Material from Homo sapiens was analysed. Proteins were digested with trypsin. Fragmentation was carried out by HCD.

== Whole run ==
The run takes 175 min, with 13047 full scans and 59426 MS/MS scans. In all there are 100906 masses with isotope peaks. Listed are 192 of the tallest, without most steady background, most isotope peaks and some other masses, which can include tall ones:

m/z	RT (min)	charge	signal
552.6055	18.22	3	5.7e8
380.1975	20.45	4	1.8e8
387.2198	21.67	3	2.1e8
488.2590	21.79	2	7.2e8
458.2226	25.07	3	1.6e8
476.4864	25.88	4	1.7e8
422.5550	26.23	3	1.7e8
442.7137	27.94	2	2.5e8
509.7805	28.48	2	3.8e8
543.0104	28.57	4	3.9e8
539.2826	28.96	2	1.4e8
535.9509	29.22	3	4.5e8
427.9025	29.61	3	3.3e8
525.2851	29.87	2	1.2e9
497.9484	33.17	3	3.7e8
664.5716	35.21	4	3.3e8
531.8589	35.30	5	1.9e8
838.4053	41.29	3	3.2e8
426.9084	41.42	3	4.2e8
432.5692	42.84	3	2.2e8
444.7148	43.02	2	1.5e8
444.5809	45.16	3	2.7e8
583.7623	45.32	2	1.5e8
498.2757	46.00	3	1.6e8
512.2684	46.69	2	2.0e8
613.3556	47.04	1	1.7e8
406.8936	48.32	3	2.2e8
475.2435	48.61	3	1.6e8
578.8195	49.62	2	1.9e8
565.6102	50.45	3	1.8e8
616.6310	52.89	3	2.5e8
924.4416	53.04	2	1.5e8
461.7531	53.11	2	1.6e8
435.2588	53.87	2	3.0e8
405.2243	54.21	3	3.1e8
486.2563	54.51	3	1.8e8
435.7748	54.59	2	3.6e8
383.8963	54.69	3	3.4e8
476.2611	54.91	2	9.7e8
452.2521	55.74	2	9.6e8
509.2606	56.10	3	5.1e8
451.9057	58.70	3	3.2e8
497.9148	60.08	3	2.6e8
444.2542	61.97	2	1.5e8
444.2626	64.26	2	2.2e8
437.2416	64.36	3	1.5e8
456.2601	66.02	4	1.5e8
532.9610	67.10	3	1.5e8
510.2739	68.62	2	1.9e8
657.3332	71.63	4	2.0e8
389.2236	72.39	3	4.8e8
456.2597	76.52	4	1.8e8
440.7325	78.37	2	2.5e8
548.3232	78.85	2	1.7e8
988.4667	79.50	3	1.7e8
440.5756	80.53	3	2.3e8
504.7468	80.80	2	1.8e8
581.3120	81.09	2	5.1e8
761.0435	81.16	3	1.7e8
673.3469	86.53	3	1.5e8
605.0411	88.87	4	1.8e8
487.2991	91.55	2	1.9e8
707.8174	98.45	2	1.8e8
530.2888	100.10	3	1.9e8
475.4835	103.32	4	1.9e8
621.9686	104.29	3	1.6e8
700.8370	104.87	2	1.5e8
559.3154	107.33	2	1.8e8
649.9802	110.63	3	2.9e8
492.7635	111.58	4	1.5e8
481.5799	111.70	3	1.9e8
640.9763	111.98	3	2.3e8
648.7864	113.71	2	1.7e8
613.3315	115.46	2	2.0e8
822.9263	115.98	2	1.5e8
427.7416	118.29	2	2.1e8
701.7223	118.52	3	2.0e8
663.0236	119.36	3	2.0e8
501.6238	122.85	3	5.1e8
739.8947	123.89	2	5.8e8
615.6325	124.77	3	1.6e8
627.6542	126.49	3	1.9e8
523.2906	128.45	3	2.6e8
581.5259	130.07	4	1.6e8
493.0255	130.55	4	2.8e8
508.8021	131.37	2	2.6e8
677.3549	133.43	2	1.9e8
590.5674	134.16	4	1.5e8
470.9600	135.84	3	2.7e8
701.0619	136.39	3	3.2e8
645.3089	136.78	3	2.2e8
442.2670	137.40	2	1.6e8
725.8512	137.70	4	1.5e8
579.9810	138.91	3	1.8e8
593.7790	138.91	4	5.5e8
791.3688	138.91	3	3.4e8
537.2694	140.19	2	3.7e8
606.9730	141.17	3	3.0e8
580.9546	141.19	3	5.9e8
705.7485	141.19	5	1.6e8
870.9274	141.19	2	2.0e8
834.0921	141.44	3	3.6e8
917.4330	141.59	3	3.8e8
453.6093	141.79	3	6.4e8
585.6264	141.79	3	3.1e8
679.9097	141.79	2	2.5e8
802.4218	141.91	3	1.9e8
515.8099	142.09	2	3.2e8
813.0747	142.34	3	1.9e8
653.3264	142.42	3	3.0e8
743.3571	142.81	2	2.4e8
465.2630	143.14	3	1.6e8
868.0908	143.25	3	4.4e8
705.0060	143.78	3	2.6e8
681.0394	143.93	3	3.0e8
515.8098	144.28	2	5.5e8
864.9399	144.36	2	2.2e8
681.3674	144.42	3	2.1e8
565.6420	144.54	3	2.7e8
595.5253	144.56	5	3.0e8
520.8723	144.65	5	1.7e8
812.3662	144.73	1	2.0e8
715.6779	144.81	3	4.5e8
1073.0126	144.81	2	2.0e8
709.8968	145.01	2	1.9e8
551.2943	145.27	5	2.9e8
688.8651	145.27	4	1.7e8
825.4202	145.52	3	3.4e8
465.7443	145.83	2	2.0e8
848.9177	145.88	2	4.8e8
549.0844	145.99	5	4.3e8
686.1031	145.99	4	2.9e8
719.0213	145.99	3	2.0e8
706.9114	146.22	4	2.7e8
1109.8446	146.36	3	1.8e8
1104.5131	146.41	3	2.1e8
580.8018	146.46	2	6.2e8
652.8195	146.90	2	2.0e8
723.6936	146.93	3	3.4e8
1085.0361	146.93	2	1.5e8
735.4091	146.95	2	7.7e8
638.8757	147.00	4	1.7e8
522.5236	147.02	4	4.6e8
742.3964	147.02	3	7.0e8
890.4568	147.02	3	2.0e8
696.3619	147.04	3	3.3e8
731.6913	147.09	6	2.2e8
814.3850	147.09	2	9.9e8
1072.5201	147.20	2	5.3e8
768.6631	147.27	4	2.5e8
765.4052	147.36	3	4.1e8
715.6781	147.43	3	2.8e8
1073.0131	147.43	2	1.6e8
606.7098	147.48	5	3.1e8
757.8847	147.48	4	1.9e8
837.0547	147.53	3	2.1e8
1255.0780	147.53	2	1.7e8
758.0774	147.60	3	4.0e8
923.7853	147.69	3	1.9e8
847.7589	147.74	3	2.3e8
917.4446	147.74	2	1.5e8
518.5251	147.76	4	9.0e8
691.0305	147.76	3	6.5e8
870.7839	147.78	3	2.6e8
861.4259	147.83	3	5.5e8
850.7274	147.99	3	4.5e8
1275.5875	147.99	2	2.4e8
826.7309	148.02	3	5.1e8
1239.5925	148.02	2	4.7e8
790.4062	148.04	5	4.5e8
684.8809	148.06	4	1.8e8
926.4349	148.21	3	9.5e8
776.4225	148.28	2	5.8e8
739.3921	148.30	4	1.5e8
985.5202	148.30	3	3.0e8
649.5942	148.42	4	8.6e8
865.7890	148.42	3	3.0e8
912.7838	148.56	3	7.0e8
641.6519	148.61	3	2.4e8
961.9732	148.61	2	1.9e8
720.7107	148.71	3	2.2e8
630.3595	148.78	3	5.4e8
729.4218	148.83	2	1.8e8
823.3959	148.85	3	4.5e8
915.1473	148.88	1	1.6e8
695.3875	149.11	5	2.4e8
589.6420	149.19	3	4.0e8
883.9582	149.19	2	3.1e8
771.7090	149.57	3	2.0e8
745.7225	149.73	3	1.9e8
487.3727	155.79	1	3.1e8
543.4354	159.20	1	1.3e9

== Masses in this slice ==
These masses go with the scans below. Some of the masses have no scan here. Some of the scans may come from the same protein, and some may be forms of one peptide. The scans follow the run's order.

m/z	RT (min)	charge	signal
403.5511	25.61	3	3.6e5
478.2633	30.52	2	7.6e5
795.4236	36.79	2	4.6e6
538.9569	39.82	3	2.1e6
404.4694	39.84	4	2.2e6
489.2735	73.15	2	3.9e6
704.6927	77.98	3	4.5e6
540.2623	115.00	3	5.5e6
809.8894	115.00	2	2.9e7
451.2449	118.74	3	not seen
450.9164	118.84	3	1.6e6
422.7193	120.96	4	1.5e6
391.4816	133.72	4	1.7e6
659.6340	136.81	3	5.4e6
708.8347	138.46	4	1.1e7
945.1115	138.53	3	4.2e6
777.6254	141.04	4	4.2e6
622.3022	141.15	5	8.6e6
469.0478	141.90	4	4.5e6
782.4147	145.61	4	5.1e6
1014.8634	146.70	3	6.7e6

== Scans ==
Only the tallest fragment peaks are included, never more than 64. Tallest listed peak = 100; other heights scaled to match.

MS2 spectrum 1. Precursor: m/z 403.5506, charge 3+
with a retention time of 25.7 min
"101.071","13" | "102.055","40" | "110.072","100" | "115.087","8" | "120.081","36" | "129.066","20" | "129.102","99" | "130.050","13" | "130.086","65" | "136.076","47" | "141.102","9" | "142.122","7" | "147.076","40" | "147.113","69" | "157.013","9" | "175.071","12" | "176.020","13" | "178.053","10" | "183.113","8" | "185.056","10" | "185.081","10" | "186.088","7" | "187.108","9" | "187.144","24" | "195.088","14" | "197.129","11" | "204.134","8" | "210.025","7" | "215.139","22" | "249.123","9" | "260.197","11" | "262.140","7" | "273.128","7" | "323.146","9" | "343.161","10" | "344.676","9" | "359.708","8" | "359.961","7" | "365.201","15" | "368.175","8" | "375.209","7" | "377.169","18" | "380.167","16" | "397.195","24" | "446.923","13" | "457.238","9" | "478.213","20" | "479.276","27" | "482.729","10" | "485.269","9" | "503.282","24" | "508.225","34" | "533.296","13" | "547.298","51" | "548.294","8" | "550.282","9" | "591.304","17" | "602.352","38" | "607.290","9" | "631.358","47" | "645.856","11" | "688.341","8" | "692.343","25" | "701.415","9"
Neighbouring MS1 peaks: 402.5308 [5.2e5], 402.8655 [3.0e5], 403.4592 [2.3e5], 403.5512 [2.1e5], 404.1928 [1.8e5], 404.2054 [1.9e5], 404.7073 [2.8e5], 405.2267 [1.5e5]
Peptide call: HGQGQVVENLK
ID confidence: firm, 99%
Protein: Intersectin-2 (ITSN2, Q9NZM3)
Fragment annotation: 147.113 -> y1, 260.197 -> y2, 503.282 -> y4, 602.352 -> y5, 701.415 -> y6, 195.088 -> b2, 323.146 -> b3, 380.167 -> b4, 508.225 -> b5, 607.290 -> b6, 129.102 -> y1-H2O, 130.086 -> y1-NH3, 485.269 -> y4-H2O, 344.676 -> b7-H2O(2+), 343.161 -> internal VEN, 101.071 -> Imm-Q, 102.055 -> Imm-E, 110.072 -> Imm-H

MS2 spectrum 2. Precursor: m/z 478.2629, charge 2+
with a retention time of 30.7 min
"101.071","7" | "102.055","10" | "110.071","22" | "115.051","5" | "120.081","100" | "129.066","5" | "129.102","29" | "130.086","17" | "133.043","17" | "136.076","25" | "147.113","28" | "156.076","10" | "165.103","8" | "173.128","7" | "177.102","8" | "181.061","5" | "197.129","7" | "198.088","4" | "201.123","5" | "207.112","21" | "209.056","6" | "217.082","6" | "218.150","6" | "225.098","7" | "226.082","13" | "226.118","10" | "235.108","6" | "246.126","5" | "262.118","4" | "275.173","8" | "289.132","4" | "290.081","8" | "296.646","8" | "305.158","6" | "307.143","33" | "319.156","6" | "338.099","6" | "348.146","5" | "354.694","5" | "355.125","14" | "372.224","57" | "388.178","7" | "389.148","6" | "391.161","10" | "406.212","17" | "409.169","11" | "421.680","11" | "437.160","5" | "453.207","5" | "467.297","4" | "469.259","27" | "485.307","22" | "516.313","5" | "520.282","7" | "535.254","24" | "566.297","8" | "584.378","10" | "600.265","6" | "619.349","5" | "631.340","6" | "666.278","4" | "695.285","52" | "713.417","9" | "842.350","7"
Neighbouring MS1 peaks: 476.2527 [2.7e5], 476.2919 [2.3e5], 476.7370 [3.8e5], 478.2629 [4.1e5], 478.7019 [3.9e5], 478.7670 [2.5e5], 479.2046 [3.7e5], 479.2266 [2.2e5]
Peptide call: QNEVLPGAK
ID confidence: firm, 99%
Protein: Autophagy-related protein 2 homolog B (ATG2B, Q96BY7)
Fragment annotation: 147.113 -> y1, 218.150 -> y2, 275.173 -> y3, 372.224 -> y4, 485.307 -> y5, 584.378 -> y6, 713.417 -> y7, 129.102 -> y1-H2O, 130.086 -> y1-NH3, 201.123 -> y2-NH3, 225.098 -> b2-H2O, 226.082 -> b2-NH3, 355.125 -> b3-NH3, 453.207 -> b4-H2O, 566.297 -> b5-H2O, 101.071 -> a1, 469.259 -> precursor-H2O(2+), 226.118 -> internal PGA, 102.055 -> Imm-E

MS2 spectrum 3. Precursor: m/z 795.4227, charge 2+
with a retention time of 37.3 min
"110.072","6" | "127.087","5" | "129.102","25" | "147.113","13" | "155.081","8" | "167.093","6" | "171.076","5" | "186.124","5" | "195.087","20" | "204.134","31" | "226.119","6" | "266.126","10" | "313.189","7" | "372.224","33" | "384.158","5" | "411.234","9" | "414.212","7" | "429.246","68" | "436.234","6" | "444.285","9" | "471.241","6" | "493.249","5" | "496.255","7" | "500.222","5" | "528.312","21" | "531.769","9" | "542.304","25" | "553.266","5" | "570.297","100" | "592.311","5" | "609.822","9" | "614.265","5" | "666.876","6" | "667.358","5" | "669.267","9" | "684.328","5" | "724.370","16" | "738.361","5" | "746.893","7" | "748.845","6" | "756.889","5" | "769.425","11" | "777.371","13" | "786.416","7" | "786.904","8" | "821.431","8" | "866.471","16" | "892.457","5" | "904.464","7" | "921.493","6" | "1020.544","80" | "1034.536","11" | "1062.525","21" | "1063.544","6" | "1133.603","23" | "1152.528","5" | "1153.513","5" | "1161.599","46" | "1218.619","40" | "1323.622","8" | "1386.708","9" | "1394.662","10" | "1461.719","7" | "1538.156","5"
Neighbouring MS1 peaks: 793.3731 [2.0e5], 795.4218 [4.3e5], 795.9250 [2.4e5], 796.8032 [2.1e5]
Peptide call: unassigned

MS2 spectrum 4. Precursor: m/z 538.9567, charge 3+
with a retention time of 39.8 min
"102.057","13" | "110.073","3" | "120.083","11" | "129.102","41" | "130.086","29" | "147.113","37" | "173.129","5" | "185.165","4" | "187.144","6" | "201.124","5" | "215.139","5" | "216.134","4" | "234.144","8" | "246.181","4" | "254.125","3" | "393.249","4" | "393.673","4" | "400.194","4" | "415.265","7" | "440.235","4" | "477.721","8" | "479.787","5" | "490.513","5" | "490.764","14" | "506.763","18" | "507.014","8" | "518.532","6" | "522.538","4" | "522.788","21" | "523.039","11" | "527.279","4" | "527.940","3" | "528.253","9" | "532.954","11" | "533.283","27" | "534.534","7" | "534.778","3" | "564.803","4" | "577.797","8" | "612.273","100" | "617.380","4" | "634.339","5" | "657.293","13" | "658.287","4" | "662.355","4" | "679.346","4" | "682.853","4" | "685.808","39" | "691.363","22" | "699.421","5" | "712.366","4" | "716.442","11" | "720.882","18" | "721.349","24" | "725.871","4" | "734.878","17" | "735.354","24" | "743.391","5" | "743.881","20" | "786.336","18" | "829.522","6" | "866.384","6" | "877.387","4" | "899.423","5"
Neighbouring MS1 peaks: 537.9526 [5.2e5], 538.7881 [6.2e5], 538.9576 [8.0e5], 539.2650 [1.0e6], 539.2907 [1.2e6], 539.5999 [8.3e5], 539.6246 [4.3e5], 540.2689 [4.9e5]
Peptide call: NREQEEIVRLNSK
ID confidence: firm, 99%
Protein: Intersectin-2 (ITSN2, Q9NZM3)
Fragment annotation: 147.113 -> y1, 234.144 -> y2, 617.380 -> y5, 716.442 -> y6, 829.522 -> y7, 415.265 -> y7(2+), 479.787 -> y8(2+), 400.194 -> b3, 528.253 -> b4, 657.293 -> b5, 786.336 -> b6, 393.673 -> b6(2+), 899.423 -> b7, 577.797 -> b9(2+), 634.339 -> b10(2+), 691.363 -> b11(2+), 734.878 -> b12(2+), 129.102 -> y1-H2O, 130.086 -> y1-NH3, 216.134 -> y2-H2O, 699.421 -> y6-NH3, 254.125 -> b2-NH3, 682.853 -> b11-NH3(2+), 725.871 -> b12-H2O(2+), 532.954 -> precursor-H2O(3+), 533.283 -> precursor-NH3(3+)

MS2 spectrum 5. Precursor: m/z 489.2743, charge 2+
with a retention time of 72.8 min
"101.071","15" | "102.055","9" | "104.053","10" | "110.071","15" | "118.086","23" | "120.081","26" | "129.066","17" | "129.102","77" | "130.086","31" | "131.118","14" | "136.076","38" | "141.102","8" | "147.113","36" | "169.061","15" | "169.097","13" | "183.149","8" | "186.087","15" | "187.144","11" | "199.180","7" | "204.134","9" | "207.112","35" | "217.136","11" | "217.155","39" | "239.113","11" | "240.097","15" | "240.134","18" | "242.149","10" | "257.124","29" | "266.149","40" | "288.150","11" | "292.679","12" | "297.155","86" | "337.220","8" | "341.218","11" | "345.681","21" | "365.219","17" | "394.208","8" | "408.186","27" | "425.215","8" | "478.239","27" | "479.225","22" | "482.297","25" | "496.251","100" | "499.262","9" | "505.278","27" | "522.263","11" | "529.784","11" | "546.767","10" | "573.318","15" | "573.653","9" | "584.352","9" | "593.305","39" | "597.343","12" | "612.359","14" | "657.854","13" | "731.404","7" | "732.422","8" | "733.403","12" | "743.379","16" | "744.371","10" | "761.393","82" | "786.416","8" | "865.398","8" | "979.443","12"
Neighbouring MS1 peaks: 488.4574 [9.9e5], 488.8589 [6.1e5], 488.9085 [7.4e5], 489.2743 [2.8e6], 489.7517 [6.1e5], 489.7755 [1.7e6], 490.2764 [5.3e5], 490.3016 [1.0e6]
Peptide call: QQPAAPPAVV
ID confidence: firm, 99%
Protein: Myelin-associated oligodendrocyte basic protein (MOBP, Q13875)
Fragment annotation: 118.086 -> y1, 217.155 -> y2, 482.297 -> y5, 257.124 -> b2, 425.215 -> b4, 496.251 -> b5, 593.305 -> b6, 761.393 -> b8, 239.113 -> b2-H2O, 240.097 -> b2-NH3, 408.186 -> b4-NH3, 478.239 -> b5-H2O, 479.225 -> b5-NH3, 743.379 -> b8-H2O, 744.371 -> b8-NH3, 101.071 -> a1, 733.403 -> a8, 240.134 -> internal PAA, 266.149 -> internal APP, 297.155 -> internal QPA, 365.219 -> internal PPAV, 505.278 -> internal PAAPPA

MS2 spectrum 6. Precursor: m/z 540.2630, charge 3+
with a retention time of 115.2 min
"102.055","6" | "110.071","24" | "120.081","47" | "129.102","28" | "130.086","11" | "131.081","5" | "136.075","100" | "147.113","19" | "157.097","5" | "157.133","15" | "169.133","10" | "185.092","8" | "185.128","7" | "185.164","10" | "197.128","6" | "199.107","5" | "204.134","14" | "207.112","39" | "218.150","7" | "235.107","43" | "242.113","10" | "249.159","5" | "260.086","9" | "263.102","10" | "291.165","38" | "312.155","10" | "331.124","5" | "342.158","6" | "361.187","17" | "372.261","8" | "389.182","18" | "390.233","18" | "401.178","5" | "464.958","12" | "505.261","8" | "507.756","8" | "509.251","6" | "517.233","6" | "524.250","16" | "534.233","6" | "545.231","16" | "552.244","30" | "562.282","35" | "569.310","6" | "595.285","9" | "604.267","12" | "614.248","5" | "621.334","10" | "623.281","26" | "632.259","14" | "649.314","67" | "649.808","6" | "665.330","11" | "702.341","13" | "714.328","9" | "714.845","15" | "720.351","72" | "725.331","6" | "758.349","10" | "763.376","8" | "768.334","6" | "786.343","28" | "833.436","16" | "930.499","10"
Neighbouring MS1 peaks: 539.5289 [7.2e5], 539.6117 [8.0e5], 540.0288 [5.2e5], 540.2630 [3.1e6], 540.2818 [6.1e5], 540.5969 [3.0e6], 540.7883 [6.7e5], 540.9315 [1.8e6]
Peptide call: YAPSGFYIASGDVSGK
ID confidence: firm, 99%
Protein: WD repeat-containing protein 1 (WDR1, O75083)
Fragment annotation: 147.113 -> y1, 204.134 -> y2, 291.165 -> y3, 390.233 -> y4, 505.261 -> y5, 562.282 -> y6, 649.314 -> y7, 720.351 -> y8, 833.436 -> y9, 235.107 -> b2, 623.281 -> b6, 786.343 -> b7, 129.102 -> y1-H2O, 130.086 -> y1-NH3, 702.341 -> y8-H2O, 401.178 -> b4-H2O, 768.334 -> b7-H2O, 207.112 -> a2, 595.285 -> a6, 758.349 -> a7, 157.097 -> internal PS-CO, 157.133 -> internal IA-CO, 185.092 -> internal PS, 185.128 -> internal IA, 242.113 -> internal PSG, 260.086 -> internal SGD, 331.124 -> internal ASGD, 389.182 -> internal PSGF, 552.244 -> internal PSGFY, 665.330 -> internal PSGFYI, 120.081 -> Imm-F, 136.075 -> Imm-Y

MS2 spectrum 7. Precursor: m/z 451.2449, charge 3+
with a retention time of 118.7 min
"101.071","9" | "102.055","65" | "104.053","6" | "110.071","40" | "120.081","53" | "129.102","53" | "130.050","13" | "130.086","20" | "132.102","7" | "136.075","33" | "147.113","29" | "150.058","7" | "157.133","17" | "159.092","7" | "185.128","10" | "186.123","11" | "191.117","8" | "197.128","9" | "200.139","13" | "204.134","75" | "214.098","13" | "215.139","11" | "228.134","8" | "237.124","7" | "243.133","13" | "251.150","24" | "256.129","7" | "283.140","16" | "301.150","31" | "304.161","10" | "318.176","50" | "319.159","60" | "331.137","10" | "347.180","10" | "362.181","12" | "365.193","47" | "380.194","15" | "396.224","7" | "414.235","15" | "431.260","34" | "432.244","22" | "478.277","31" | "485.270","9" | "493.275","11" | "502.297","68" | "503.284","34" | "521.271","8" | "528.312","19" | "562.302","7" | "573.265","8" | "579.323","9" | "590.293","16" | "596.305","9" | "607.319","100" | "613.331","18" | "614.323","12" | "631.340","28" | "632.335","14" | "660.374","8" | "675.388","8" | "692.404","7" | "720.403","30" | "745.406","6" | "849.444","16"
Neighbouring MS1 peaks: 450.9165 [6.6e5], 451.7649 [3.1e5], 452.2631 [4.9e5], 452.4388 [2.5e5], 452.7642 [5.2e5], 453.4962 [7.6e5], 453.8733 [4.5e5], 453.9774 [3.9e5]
Peptide call: NLHLELEALN(deam)GK
ID confidence: fair, 75%
Next best: NLHLELEALNGK via the M+1 peak (speculative, 10%); other (speculative, 15%)
Either deamidation, or the instrument picked a heavier isotope.
Protein: Intersectin-2 (ITSN2, Q9NZM3)
Fragment annotation (best match): 147.113 -> y1, 204.134 -> y2, 319.159 -> y3, 432.244 -> y4, 503.284 -> y5, 745.406 -> y7, 228.134 -> b2, 365.193 -> b3, 478.277 -> b4, 607.319 -> b5, 304.161 -> b5(2+), 720.403 -> b6, 849.444 -> b7, 129.102 -> y1-H2O, 130.086 -> y1-NH3, 186.123 -> y2-H2O, 301.150 -> y3-H2O, 414.235 -> y4-H2O, 485.270 -> y9-H2O(2+), 347.180 -> b3-H2O, 590.293 -> b5-NH3, 200.139 -> a2, 579.323 -> a5, 692.404 -> a6, 157.133 -> internal AL-CO, 185.128 -> internal AL, 215.139 -> internal LE-CO, 243.133 -> internal LE, 251.150 -> internal LH, 362.181 -> internal HLE-H2O, 380.194 -> internal HLE, 493.275 -> internal LHLE, 102.055 -> Imm-E, 110.071 -> Imm-H

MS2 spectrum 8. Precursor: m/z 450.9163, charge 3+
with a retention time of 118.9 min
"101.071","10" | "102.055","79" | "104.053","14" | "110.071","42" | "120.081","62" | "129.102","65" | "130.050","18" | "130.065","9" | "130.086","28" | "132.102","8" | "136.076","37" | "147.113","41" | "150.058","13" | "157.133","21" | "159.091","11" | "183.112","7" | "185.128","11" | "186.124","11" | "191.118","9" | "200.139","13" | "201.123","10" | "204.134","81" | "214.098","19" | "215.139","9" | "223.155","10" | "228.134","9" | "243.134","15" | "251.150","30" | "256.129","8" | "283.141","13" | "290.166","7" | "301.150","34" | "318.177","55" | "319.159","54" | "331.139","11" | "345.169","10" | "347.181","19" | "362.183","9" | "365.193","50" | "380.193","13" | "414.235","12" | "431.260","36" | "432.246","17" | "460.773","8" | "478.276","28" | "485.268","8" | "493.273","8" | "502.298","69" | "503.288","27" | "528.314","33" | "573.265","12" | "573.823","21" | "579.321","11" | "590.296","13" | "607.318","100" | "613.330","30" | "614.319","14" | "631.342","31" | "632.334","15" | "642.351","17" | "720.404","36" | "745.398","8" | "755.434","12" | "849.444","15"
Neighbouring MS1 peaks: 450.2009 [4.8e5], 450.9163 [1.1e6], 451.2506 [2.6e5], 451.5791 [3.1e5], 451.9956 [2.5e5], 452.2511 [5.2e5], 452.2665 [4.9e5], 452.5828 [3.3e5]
Peptide call: NLHLELEALNGK
ID confidence: firm, 99%
Protein: Intersectin-2 (ITSN2, Q9NZM3)
Fragment annotation: 147.113 -> y1, 204.134 -> y2, 318.177 -> y3, 431.260 -> y4, 502.298 -> y5, 631.342 -> y6, 228.134 -> b2, 365.193 -> b3, 478.276 -> b4, 607.318 -> b5, 720.404 -> b6, 849.444 -> b7, 129.102 -> y1-H2O, 130.086 -> y1-NH3, 186.124 -> y2-H2O, 301.150 -> y3-NH3, 414.235 -> y4-NH3, 485.268 -> y5-NH3, 613.330 -> y6-H2O, 614.319 -> y6-NH3, 347.181 -> b3-H2O, 590.296 -> b5-NH3, 200.139 -> a2, 579.321 -> a5, 157.133 -> internal AL-CO, 185.128 -> internal AL, 215.139 -> internal LE-CO, 223.155 -> internal LH-CO, 243.134 -> internal LE, 251.150 -> internal LH, 362.183 -> internal HLE-H2O, 380.193 -> internal HLE, 493.273 -> internal LHLE, 102.055 -> Imm-E, 110.071 -> Imm-H

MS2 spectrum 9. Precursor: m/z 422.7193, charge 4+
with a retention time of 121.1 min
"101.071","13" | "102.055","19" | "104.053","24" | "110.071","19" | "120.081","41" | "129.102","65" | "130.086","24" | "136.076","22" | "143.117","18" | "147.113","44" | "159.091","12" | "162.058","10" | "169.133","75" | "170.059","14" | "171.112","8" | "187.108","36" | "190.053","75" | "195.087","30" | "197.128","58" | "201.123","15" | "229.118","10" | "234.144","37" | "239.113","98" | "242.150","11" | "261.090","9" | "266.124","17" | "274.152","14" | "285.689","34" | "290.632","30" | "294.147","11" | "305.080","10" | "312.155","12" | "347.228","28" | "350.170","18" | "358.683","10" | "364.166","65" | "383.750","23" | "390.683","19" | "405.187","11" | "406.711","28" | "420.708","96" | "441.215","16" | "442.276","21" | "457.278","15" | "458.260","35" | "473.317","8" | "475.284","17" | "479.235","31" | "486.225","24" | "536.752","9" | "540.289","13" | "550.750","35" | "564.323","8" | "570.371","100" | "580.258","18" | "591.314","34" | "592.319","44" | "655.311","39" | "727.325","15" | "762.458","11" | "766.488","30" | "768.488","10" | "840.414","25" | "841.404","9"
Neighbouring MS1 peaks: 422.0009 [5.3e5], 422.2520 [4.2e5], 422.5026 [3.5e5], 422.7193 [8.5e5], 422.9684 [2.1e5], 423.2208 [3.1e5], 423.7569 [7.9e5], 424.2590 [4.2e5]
Peptide call: GRNHDFLMEIQLSK
ID confidence: firm, 99%
Protein: Autophagy-related protein 2 homolog B (ATG2B, Q96BY7)
Fragment annotation: 147.113 -> y1, 234.144 -> y2, 347.228 -> y3, 475.284 -> y4, 580.258 -> b5, 290.632 -> b5(2+), 727.325 -> b6, 364.166 -> b6(2+), 840.414 -> b7, 420.708 -> b7(2+), 486.225 -> b8(2+), 550.750 -> b9(2+), 129.102 -> y1-H2O, 130.086 -> y1-NH3, 457.278 -> y4-H2O, 458.260 -> y4-NH3, 201.123 -> internal LS, 242.150 -> internal IQ, 261.090 -> internal ME, 101.071 -> Imm-Q, 102.055 -> Imm-E, 104.053 -> Imm-M, 110.071 -> Imm-H, 120.081 -> Imm-F

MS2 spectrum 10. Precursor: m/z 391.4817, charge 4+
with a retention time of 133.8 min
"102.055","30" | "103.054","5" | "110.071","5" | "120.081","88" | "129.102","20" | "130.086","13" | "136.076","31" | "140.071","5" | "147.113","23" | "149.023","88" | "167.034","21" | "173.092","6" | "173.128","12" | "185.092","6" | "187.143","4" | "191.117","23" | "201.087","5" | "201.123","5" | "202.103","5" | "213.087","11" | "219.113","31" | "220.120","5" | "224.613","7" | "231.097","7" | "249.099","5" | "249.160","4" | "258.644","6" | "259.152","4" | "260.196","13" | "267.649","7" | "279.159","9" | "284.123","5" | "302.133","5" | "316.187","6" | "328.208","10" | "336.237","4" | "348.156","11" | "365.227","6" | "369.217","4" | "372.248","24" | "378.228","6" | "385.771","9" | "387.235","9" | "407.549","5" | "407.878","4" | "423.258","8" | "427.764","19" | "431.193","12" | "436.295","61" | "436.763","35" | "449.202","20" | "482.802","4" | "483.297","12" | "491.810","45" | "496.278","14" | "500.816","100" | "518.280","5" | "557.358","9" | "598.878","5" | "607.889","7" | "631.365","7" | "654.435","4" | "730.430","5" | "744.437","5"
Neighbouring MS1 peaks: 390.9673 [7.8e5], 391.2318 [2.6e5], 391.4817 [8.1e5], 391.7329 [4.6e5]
Peptide call: FAETIETVLRRVK via the M+1 peak
ID confidence: firm, 99%
Protein: Autophagy-related protein 2 homolog B (ATG2B, Q96BY7)
Fragment annotation: 147.113 -> y1, 336.237 -> y5(2+), 385.771 -> y6(2+), 436.295 -> y7(2+), 500.816 -> y8(2+), 557.358 -> y9(2+), 219.113 -> b2, 348.156 -> b3, 449.202 -> b4, 129.102 -> y1-H2O, 130.086 -> y1-NH3, 654.435 -> y5-NH3, 491.810 -> y8-H2O(2+), 598.878 -> y10-H2O(2+), 431.193 -> b4-H2O, 191.117 -> a2, 173.092 -> internal AE-CO, 173.128 -> internal TV-CO, 201.087 -> internal AE, 201.123 -> internal TV, 213.087 -> internal ET-H2O, 231.097 -> internal ET, 284.123 -> internal AET-H2O, 302.133 -> internal AET, 102.055 -> Imm-E, 120.081 -> Imm-F

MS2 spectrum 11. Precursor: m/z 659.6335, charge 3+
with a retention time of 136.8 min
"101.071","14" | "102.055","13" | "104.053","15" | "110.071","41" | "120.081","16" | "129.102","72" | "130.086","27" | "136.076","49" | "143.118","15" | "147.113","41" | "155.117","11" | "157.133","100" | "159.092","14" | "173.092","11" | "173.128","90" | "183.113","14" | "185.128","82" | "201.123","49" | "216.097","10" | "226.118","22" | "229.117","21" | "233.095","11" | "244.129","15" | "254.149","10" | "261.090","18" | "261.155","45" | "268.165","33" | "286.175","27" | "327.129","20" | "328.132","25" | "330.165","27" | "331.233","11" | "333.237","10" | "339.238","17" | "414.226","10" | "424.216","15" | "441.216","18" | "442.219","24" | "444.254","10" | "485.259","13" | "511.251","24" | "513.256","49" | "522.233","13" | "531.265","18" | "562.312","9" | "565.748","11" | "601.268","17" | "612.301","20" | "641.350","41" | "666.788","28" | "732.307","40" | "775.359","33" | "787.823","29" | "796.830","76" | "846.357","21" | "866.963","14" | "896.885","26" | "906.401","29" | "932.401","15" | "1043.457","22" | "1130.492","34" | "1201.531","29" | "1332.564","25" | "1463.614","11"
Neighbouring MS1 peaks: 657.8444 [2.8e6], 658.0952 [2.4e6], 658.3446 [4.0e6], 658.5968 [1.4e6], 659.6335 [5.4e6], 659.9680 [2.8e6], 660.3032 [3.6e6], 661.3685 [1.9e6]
Peptide call: LATVEMMASHMYTSYNK
ID confidence: firm, 99%
Protein: Autophagy-related protein 2 homolog B (ATG2B, Q96BY7)
Fragment annotation: 147.113 -> y1, 261.155 -> y2, 424.216 -> y3, 511.251 -> y4, 612.301 -> y5, 775.359 -> y6, 906.401 -> y7, 1043.457 -> y8, 522.233 -> y8(2+), 1130.492 -> y9, 565.748 -> y9(2+), 1201.531 -> y10, 601.268 -> y10(2+), 1332.564 -> y11, 666.788 -> y11(2+), 1463.614 -> y12, 732.307 -> y12(2+), 796.830 -> y13(2+), 846.357 -> y14(2+), 896.885 -> y15(2+), 932.401 -> y16(2+), 185.128 -> b2, 286.175 -> b3, 129.102 -> y1-H2O, 130.086 -> y1-NH3, 244.129 -> y2-NH3, 787.823 -> y13-H2O(2+), 268.165 -> b3-H2O, 157.133 -> a2, 173.092 -> internal AT, 173.128 -> internal TV-CO, 183.113 -> internal TV-H2O, 201.123 -> internal TV, 229.117 -> internal VE, 233.095 -> internal EM-CO, 261.090 -> internal EM, 330.165 -> internal TVE, 102.055 -> Imm-E, 104.053 -> Imm-M, 110.071 -> Imm-H, 136.076 -> Imm-Y

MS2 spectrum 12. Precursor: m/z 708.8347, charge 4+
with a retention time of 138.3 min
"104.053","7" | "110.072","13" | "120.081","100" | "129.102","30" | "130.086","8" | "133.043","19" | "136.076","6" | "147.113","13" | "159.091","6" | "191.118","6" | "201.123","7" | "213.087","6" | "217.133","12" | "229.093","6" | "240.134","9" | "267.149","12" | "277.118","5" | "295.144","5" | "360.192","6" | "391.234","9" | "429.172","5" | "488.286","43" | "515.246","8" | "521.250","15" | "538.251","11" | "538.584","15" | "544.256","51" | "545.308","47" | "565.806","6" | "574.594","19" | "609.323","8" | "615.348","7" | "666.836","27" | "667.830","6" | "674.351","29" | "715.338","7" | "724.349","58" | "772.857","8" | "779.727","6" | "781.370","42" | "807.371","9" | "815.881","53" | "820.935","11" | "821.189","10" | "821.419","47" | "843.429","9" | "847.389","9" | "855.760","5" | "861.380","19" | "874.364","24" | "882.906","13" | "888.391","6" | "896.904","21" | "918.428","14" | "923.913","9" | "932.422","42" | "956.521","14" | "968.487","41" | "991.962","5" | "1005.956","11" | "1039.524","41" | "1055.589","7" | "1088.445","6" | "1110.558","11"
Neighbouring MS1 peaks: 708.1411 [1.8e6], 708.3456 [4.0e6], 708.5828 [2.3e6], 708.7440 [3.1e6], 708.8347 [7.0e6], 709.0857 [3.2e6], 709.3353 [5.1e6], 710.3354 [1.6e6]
Peptide call: QSRPYRLATGSDDNC(cam)AAFFEGPPFK via the M+1 peak
ID confidence: firm, 99%
Protein: WD repeat-containing protein 1 (WDR1, O75083)
Fragment annotation: 147.113 -> y1, 391.234 -> y3, 488.286 -> y4, 545.308 -> y5, 674.351 -> y6, 821.419 -> y7, 968.487 -> y8, 1039.524 -> y9, 1110.558 -> y10, 565.806 -> b10(2+), 609.323 -> b11(2+), 666.836 -> b12(2+), 724.349 -> b13(2+), 781.370 -> b14(2+), 521.250 -> b14(3+), 861.380 -> b15(2+), 574.594 -> b15(3+), 896.904 -> b16(2+), 932.422 -> b17(2+), 1005.956 -> b18(2+), 129.102 -> y1-H2O, 130.086 -> y1-NH3, 715.338 -> b13-H2O(2+), 772.857 -> b14-NH3(2+), 888.391 -> b16-NH3(2+), 923.913 -> b17-NH3(2+), 267.149 -> internal FF-CO, 277.118 -> internal FE, 295.144 -> internal FF, 120.081 -> Imm-F, 133.043 -> Imm-C(cam), 136.076 -> Imm-Y

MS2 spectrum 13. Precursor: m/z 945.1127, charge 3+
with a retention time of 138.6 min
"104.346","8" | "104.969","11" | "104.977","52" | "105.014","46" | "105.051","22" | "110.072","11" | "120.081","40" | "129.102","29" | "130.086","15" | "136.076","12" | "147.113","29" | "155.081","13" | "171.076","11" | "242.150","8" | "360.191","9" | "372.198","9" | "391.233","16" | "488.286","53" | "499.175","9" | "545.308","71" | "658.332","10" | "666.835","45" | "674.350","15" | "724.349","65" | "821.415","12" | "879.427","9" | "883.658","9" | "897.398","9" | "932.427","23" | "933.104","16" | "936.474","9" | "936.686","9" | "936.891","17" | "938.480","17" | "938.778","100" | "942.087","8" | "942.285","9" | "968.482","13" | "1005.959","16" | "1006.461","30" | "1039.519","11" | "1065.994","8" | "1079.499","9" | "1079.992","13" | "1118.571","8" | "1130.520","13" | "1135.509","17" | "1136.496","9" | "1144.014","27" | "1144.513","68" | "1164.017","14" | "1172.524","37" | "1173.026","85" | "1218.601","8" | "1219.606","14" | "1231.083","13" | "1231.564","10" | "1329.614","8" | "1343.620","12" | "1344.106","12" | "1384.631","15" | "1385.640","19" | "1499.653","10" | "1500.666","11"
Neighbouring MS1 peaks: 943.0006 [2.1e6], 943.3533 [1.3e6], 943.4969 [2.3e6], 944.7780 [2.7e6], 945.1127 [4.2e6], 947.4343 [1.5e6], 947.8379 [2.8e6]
Peptide call: QSRPYRLATGSDDNC(cam)AAFFEGPPFK via the M+2 peak
ID confidence: good, 90%
Protein: WD repeat-containing protein 1 (WDR1, O75083)
Fragment annotation: 147.113 -> y1, 391.233 -> y3, 488.286 -> y4, 545.308 -> y5, 674.350 -> y6, 821.415 -> y7, 968.482 -> y8, 1039.519 -> y9, 1384.631 -> y12, 1499.653 -> y13, 372.198 -> b3, 666.835 -> b12(2+), 724.349 -> b13(2+), 932.427 -> b17(2+), 1005.959 -> b18(2+), 1079.499 -> b19(2+), 1144.014 -> b20(2+), 1172.524 -> b21(2+), 129.102 -> y1-H2O, 130.086 -> y1-NH3, 1173.026 -> y21-H2O(2+), 1343.620 -> y24-NH3(2+), 1135.509 -> b20-NH3(2+), 1164.017 -> b21-NH3(2+), 938.778 -> precursor-NH3(3+), 155.081 -> internal GP, 120.081 -> Imm-F, 136.076 -> Imm-Y, 1006.461 -> b18(2+) iso1, 1079.992 -> b19(2+) iso1, 1144.513 -> b20(2+) iso1, 1385.640 -> y12 iso1, 1500.666 -> y13 iso1

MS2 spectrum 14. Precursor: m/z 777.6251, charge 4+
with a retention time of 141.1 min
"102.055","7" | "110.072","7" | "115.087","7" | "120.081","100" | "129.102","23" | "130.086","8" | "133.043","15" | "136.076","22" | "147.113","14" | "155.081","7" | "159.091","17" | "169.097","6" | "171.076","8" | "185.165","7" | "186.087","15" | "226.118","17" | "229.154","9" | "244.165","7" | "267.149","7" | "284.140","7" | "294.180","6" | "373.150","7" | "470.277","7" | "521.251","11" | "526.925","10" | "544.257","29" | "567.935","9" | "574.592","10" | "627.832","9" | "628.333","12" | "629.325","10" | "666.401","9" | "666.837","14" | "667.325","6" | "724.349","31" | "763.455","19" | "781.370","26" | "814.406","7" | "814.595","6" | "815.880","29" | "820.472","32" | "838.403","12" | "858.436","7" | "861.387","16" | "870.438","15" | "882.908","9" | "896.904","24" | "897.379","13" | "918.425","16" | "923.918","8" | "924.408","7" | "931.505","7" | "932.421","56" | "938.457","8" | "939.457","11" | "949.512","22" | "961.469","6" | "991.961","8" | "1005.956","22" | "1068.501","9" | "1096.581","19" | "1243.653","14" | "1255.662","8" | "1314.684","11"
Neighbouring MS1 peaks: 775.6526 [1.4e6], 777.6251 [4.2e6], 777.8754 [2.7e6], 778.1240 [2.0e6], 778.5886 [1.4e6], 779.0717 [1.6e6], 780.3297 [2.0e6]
Peptide call: QSRPYRLATGSDDNC(cam)AAFFEGPPFKFK via the M+1 peak
ID confidence: firm, 99%
Protein: WD repeat-containing protein 1 (WDR1, O75083)
Fragment annotation: 147.113 -> y1, 294.180 -> y2, 666.401 -> y5, 763.455 -> y6, 820.472 -> y7, 949.512 -> y8, 1096.581 -> y9, 1243.653 -> y10, 1314.684 -> y11, 666.837 -> b12(2+), 724.349 -> b13(2+), 781.370 -> b14(2+), 521.251 -> b14(3+), 861.387 -> b15(2+), 574.592 -> b15(3+), 896.904 -> b16(2+), 932.421 -> b17(2+), 1005.956 -> b18(2+), 129.102 -> y1-H2O, 130.086 -> y1-NH3, 931.505 -> y8-H2O, 923.918 -> b17-NH3(2+), 155.081 -> internal GP, 470.277 -> internal PPFK, 102.055 -> Imm-E, 120.081 -> Imm-F, 133.043 -> Imm-C(cam), 136.076 -> Imm-Y

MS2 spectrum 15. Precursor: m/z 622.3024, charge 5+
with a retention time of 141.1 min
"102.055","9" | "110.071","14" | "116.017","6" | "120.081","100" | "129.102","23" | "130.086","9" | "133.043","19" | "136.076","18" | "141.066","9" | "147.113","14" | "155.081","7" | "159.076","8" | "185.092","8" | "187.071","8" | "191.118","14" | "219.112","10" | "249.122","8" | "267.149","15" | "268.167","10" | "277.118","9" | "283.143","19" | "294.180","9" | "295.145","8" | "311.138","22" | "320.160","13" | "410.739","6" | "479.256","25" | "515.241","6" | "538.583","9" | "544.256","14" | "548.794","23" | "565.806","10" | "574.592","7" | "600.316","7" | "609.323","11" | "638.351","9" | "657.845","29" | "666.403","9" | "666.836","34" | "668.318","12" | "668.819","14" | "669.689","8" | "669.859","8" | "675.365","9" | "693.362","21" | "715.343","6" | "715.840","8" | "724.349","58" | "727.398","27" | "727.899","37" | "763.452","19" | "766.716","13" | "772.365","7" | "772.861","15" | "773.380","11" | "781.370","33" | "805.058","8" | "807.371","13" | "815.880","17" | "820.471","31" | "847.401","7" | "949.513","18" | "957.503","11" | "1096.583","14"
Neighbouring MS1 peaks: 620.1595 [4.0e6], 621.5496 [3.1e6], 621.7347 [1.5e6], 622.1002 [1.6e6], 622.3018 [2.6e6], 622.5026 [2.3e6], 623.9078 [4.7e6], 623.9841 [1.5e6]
Peptide call: QSRPYRLATGSDDNC(cam)AAFFEGPPFKFK via the M+1 peak
ID confidence: firm, 99%
Protein: WD repeat-containing protein 1 (WDR1, O75083)
Fragment annotation: 147.113 -> y1, 294.180 -> y2, 763.452 -> y6, 820.471 -> y7, 410.739 -> y7(2+), 949.513 -> y8, 1096.583 -> y9, 548.794 -> y9(2+), 657.845 -> y11(2+), 693.362 -> y12(2+), 773.380 -> y13(2+), 565.806 -> b10(2+), 609.323 -> b11(2+), 666.836 -> b12(2+), 724.349 -> b13(2+), 781.370 -> b14(2+), 574.592 -> b15(3+), 129.102 -> y1-H2O, 130.086 -> y1-NH3, 600.316 -> b11-H2O(2+), 715.343 -> b13-H2O(2+), 715.840 -> b13-NH3(2+), 772.365 -> b14-H2O(2+), 772.861 -> b14-NH3(2+), 141.066 -> internal TG-H2O, 155.081 -> internal GP, 159.076 -> internal TG, 187.071 -> internal EG, 191.118 -> internal AF-CO, 219.112 -> internal AF, 249.122 -> internal FE-CO, 267.149 -> internal FF-CO, 277.118 -> internal FE, 295.145 -> internal FF, 102.055 -> Imm-E, 120.081 -> Imm-F, 133.043 -> Imm-C(cam), 136.076 -> Imm-Y

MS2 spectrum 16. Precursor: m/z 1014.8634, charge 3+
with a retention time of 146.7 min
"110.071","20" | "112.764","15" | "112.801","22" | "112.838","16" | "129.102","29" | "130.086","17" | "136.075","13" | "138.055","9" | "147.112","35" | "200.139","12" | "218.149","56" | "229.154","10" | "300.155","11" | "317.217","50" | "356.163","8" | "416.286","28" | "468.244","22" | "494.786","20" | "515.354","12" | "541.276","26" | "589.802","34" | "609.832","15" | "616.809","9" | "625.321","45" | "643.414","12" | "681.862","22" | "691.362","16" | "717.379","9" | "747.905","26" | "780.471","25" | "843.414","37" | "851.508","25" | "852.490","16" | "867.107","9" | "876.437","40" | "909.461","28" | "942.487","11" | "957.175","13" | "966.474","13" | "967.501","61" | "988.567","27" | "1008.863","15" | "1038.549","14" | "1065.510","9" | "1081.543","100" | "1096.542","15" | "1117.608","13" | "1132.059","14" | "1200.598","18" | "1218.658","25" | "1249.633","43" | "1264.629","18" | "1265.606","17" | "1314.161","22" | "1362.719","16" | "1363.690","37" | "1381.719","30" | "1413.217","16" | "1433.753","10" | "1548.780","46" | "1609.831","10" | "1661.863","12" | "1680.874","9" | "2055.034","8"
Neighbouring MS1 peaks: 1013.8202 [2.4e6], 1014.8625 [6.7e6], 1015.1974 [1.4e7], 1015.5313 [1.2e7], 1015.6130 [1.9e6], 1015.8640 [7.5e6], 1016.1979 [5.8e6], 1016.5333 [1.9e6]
Peptide call: C(pyrocam)VILRNIDNPALADIYTEHAHQVVVAK
ID confidence: fair, 70%
Next best: other (speculative, 30%)
Protein: WD repeat-containing protein 1 (WDR1, O75083), if the peptide is right
Fragment annotation: 147.112 -> y1, 218.149 -> y2, 317.217 -> y3, 416.286 -> y4, 515.354 -> y5, 643.414 -> y6, 780.471 -> y7, 851.508 -> y8, 988.567 -> y9, 494.786 -> y9(2+), 1117.608 -> y10, 1218.658 -> y11, 609.832 -> y11(2+), 1381.719 -> y12, 691.362 -> y12(2+), 747.905 -> y13(2+), 1609.831 -> y14, 1680.874 -> y15, 1038.549 -> y19(2+), 356.163 -> b3, 967.501 -> b8, 1081.543 -> b9, 541.276 -> b9(2+), 589.802 -> b10(2+), 1249.633 -> b11, 625.321 -> b11(2+), 1362.719 -> b12, 681.862 -> b12(2+), 1433.753 -> b13, 717.379 -> b13(2+), 1548.780 -> b14, 1661.863 -> b15, 2055.034 -> b18, 1096.542 -> b19(2+), 1132.059 -> b20(2+), 1200.598 -> b21(2+), 1264.629 -> b22(2+), 1314.161 -> b23(2+), 1363.690 -> b24(2+), 1413.217 -> b25(2+), 129.102 -> y1-H2O, 130.086 -> y1-NH3, 200.139 -> y2-H2O, 616.809 -> b11-NH3(2+), 1008.863 -> precursor-H2O(3+), 300.155 -> internal LAD, 468.244 -> internal PALAD, 110.071 -> Imm-H, 136.075 -> Imm-Y

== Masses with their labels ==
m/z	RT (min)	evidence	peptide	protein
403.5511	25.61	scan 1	HGQGQVVENLK	ITSN2
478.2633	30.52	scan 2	QNEVLPGAK	ATG2B
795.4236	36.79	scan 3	not assigned	-
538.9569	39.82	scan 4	NREQEEIVRLNSK	ITSN2
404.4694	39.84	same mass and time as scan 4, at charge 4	NREQEEIVRLNSK	ITSN2
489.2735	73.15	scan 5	QQPAAPPAVV	MOBP
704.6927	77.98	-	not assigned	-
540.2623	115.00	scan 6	YAPSGFYIASGDVSGK	WDR1
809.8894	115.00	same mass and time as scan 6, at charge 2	YAPSGFYIASGDVSGK	WDR1
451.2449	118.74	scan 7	NLHLELEALN(deam)GK (uncertain)	ITSN2
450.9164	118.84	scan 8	NLHLELEALNGK	ITSN2
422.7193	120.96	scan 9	GRNHDFLMEIQLSK	ATG2B
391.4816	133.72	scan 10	FAETIETVLRRVK via the M+1 peak	ATG2B
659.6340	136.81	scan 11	LATVEMMASHMYTSYNK	ATG2B
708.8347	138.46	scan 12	QSRPYRLATGSDDNC(cam)AAFFEGPPFK via the M+1 peak	WDR1
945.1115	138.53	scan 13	QSRPYRLATGSDDNC(cam)AAFFEGPPFK via the M+2 peak	WDR1
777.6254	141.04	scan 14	QSRPYRLATGSDDNC(cam)AAFFEGPPFKFK via the M+1 peak	WDR1
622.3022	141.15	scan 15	QSRPYRLATGSDDNC(cam)AAFFEGPPFKFK via the M+1 peak	WDR1
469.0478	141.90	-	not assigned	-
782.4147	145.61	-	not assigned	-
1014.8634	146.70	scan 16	C(pyrocam)VILRNIDNPALADIYTEHAHQVVVAK (uncertain)	WDR1, if the peptide is right

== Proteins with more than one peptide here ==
- Scans 1, 4, 7 and 8: 3 peptides of Intersectin-2 (ITSN2, Q9NZM3). These scans cover residues 475-487, 490-501 and 892-902 of its 1697 residues.
- Scans 2, 9, 10 and 11: 4 peptides of Autophagy-related protein 2 homolog B (ATG2B, Q96BY7). These scans cover residues 153-165, 300-308, 701-717 and 1601-1614 of its 2078 residues.
- Scans 6, 12, 13, 14 and 15: 3 peptides of WD repeat-containing protein 1 (WDR1, O75083). These scans cover residues 66-81 and 156-182 of its 606 residues. Scan 16 may belong here too.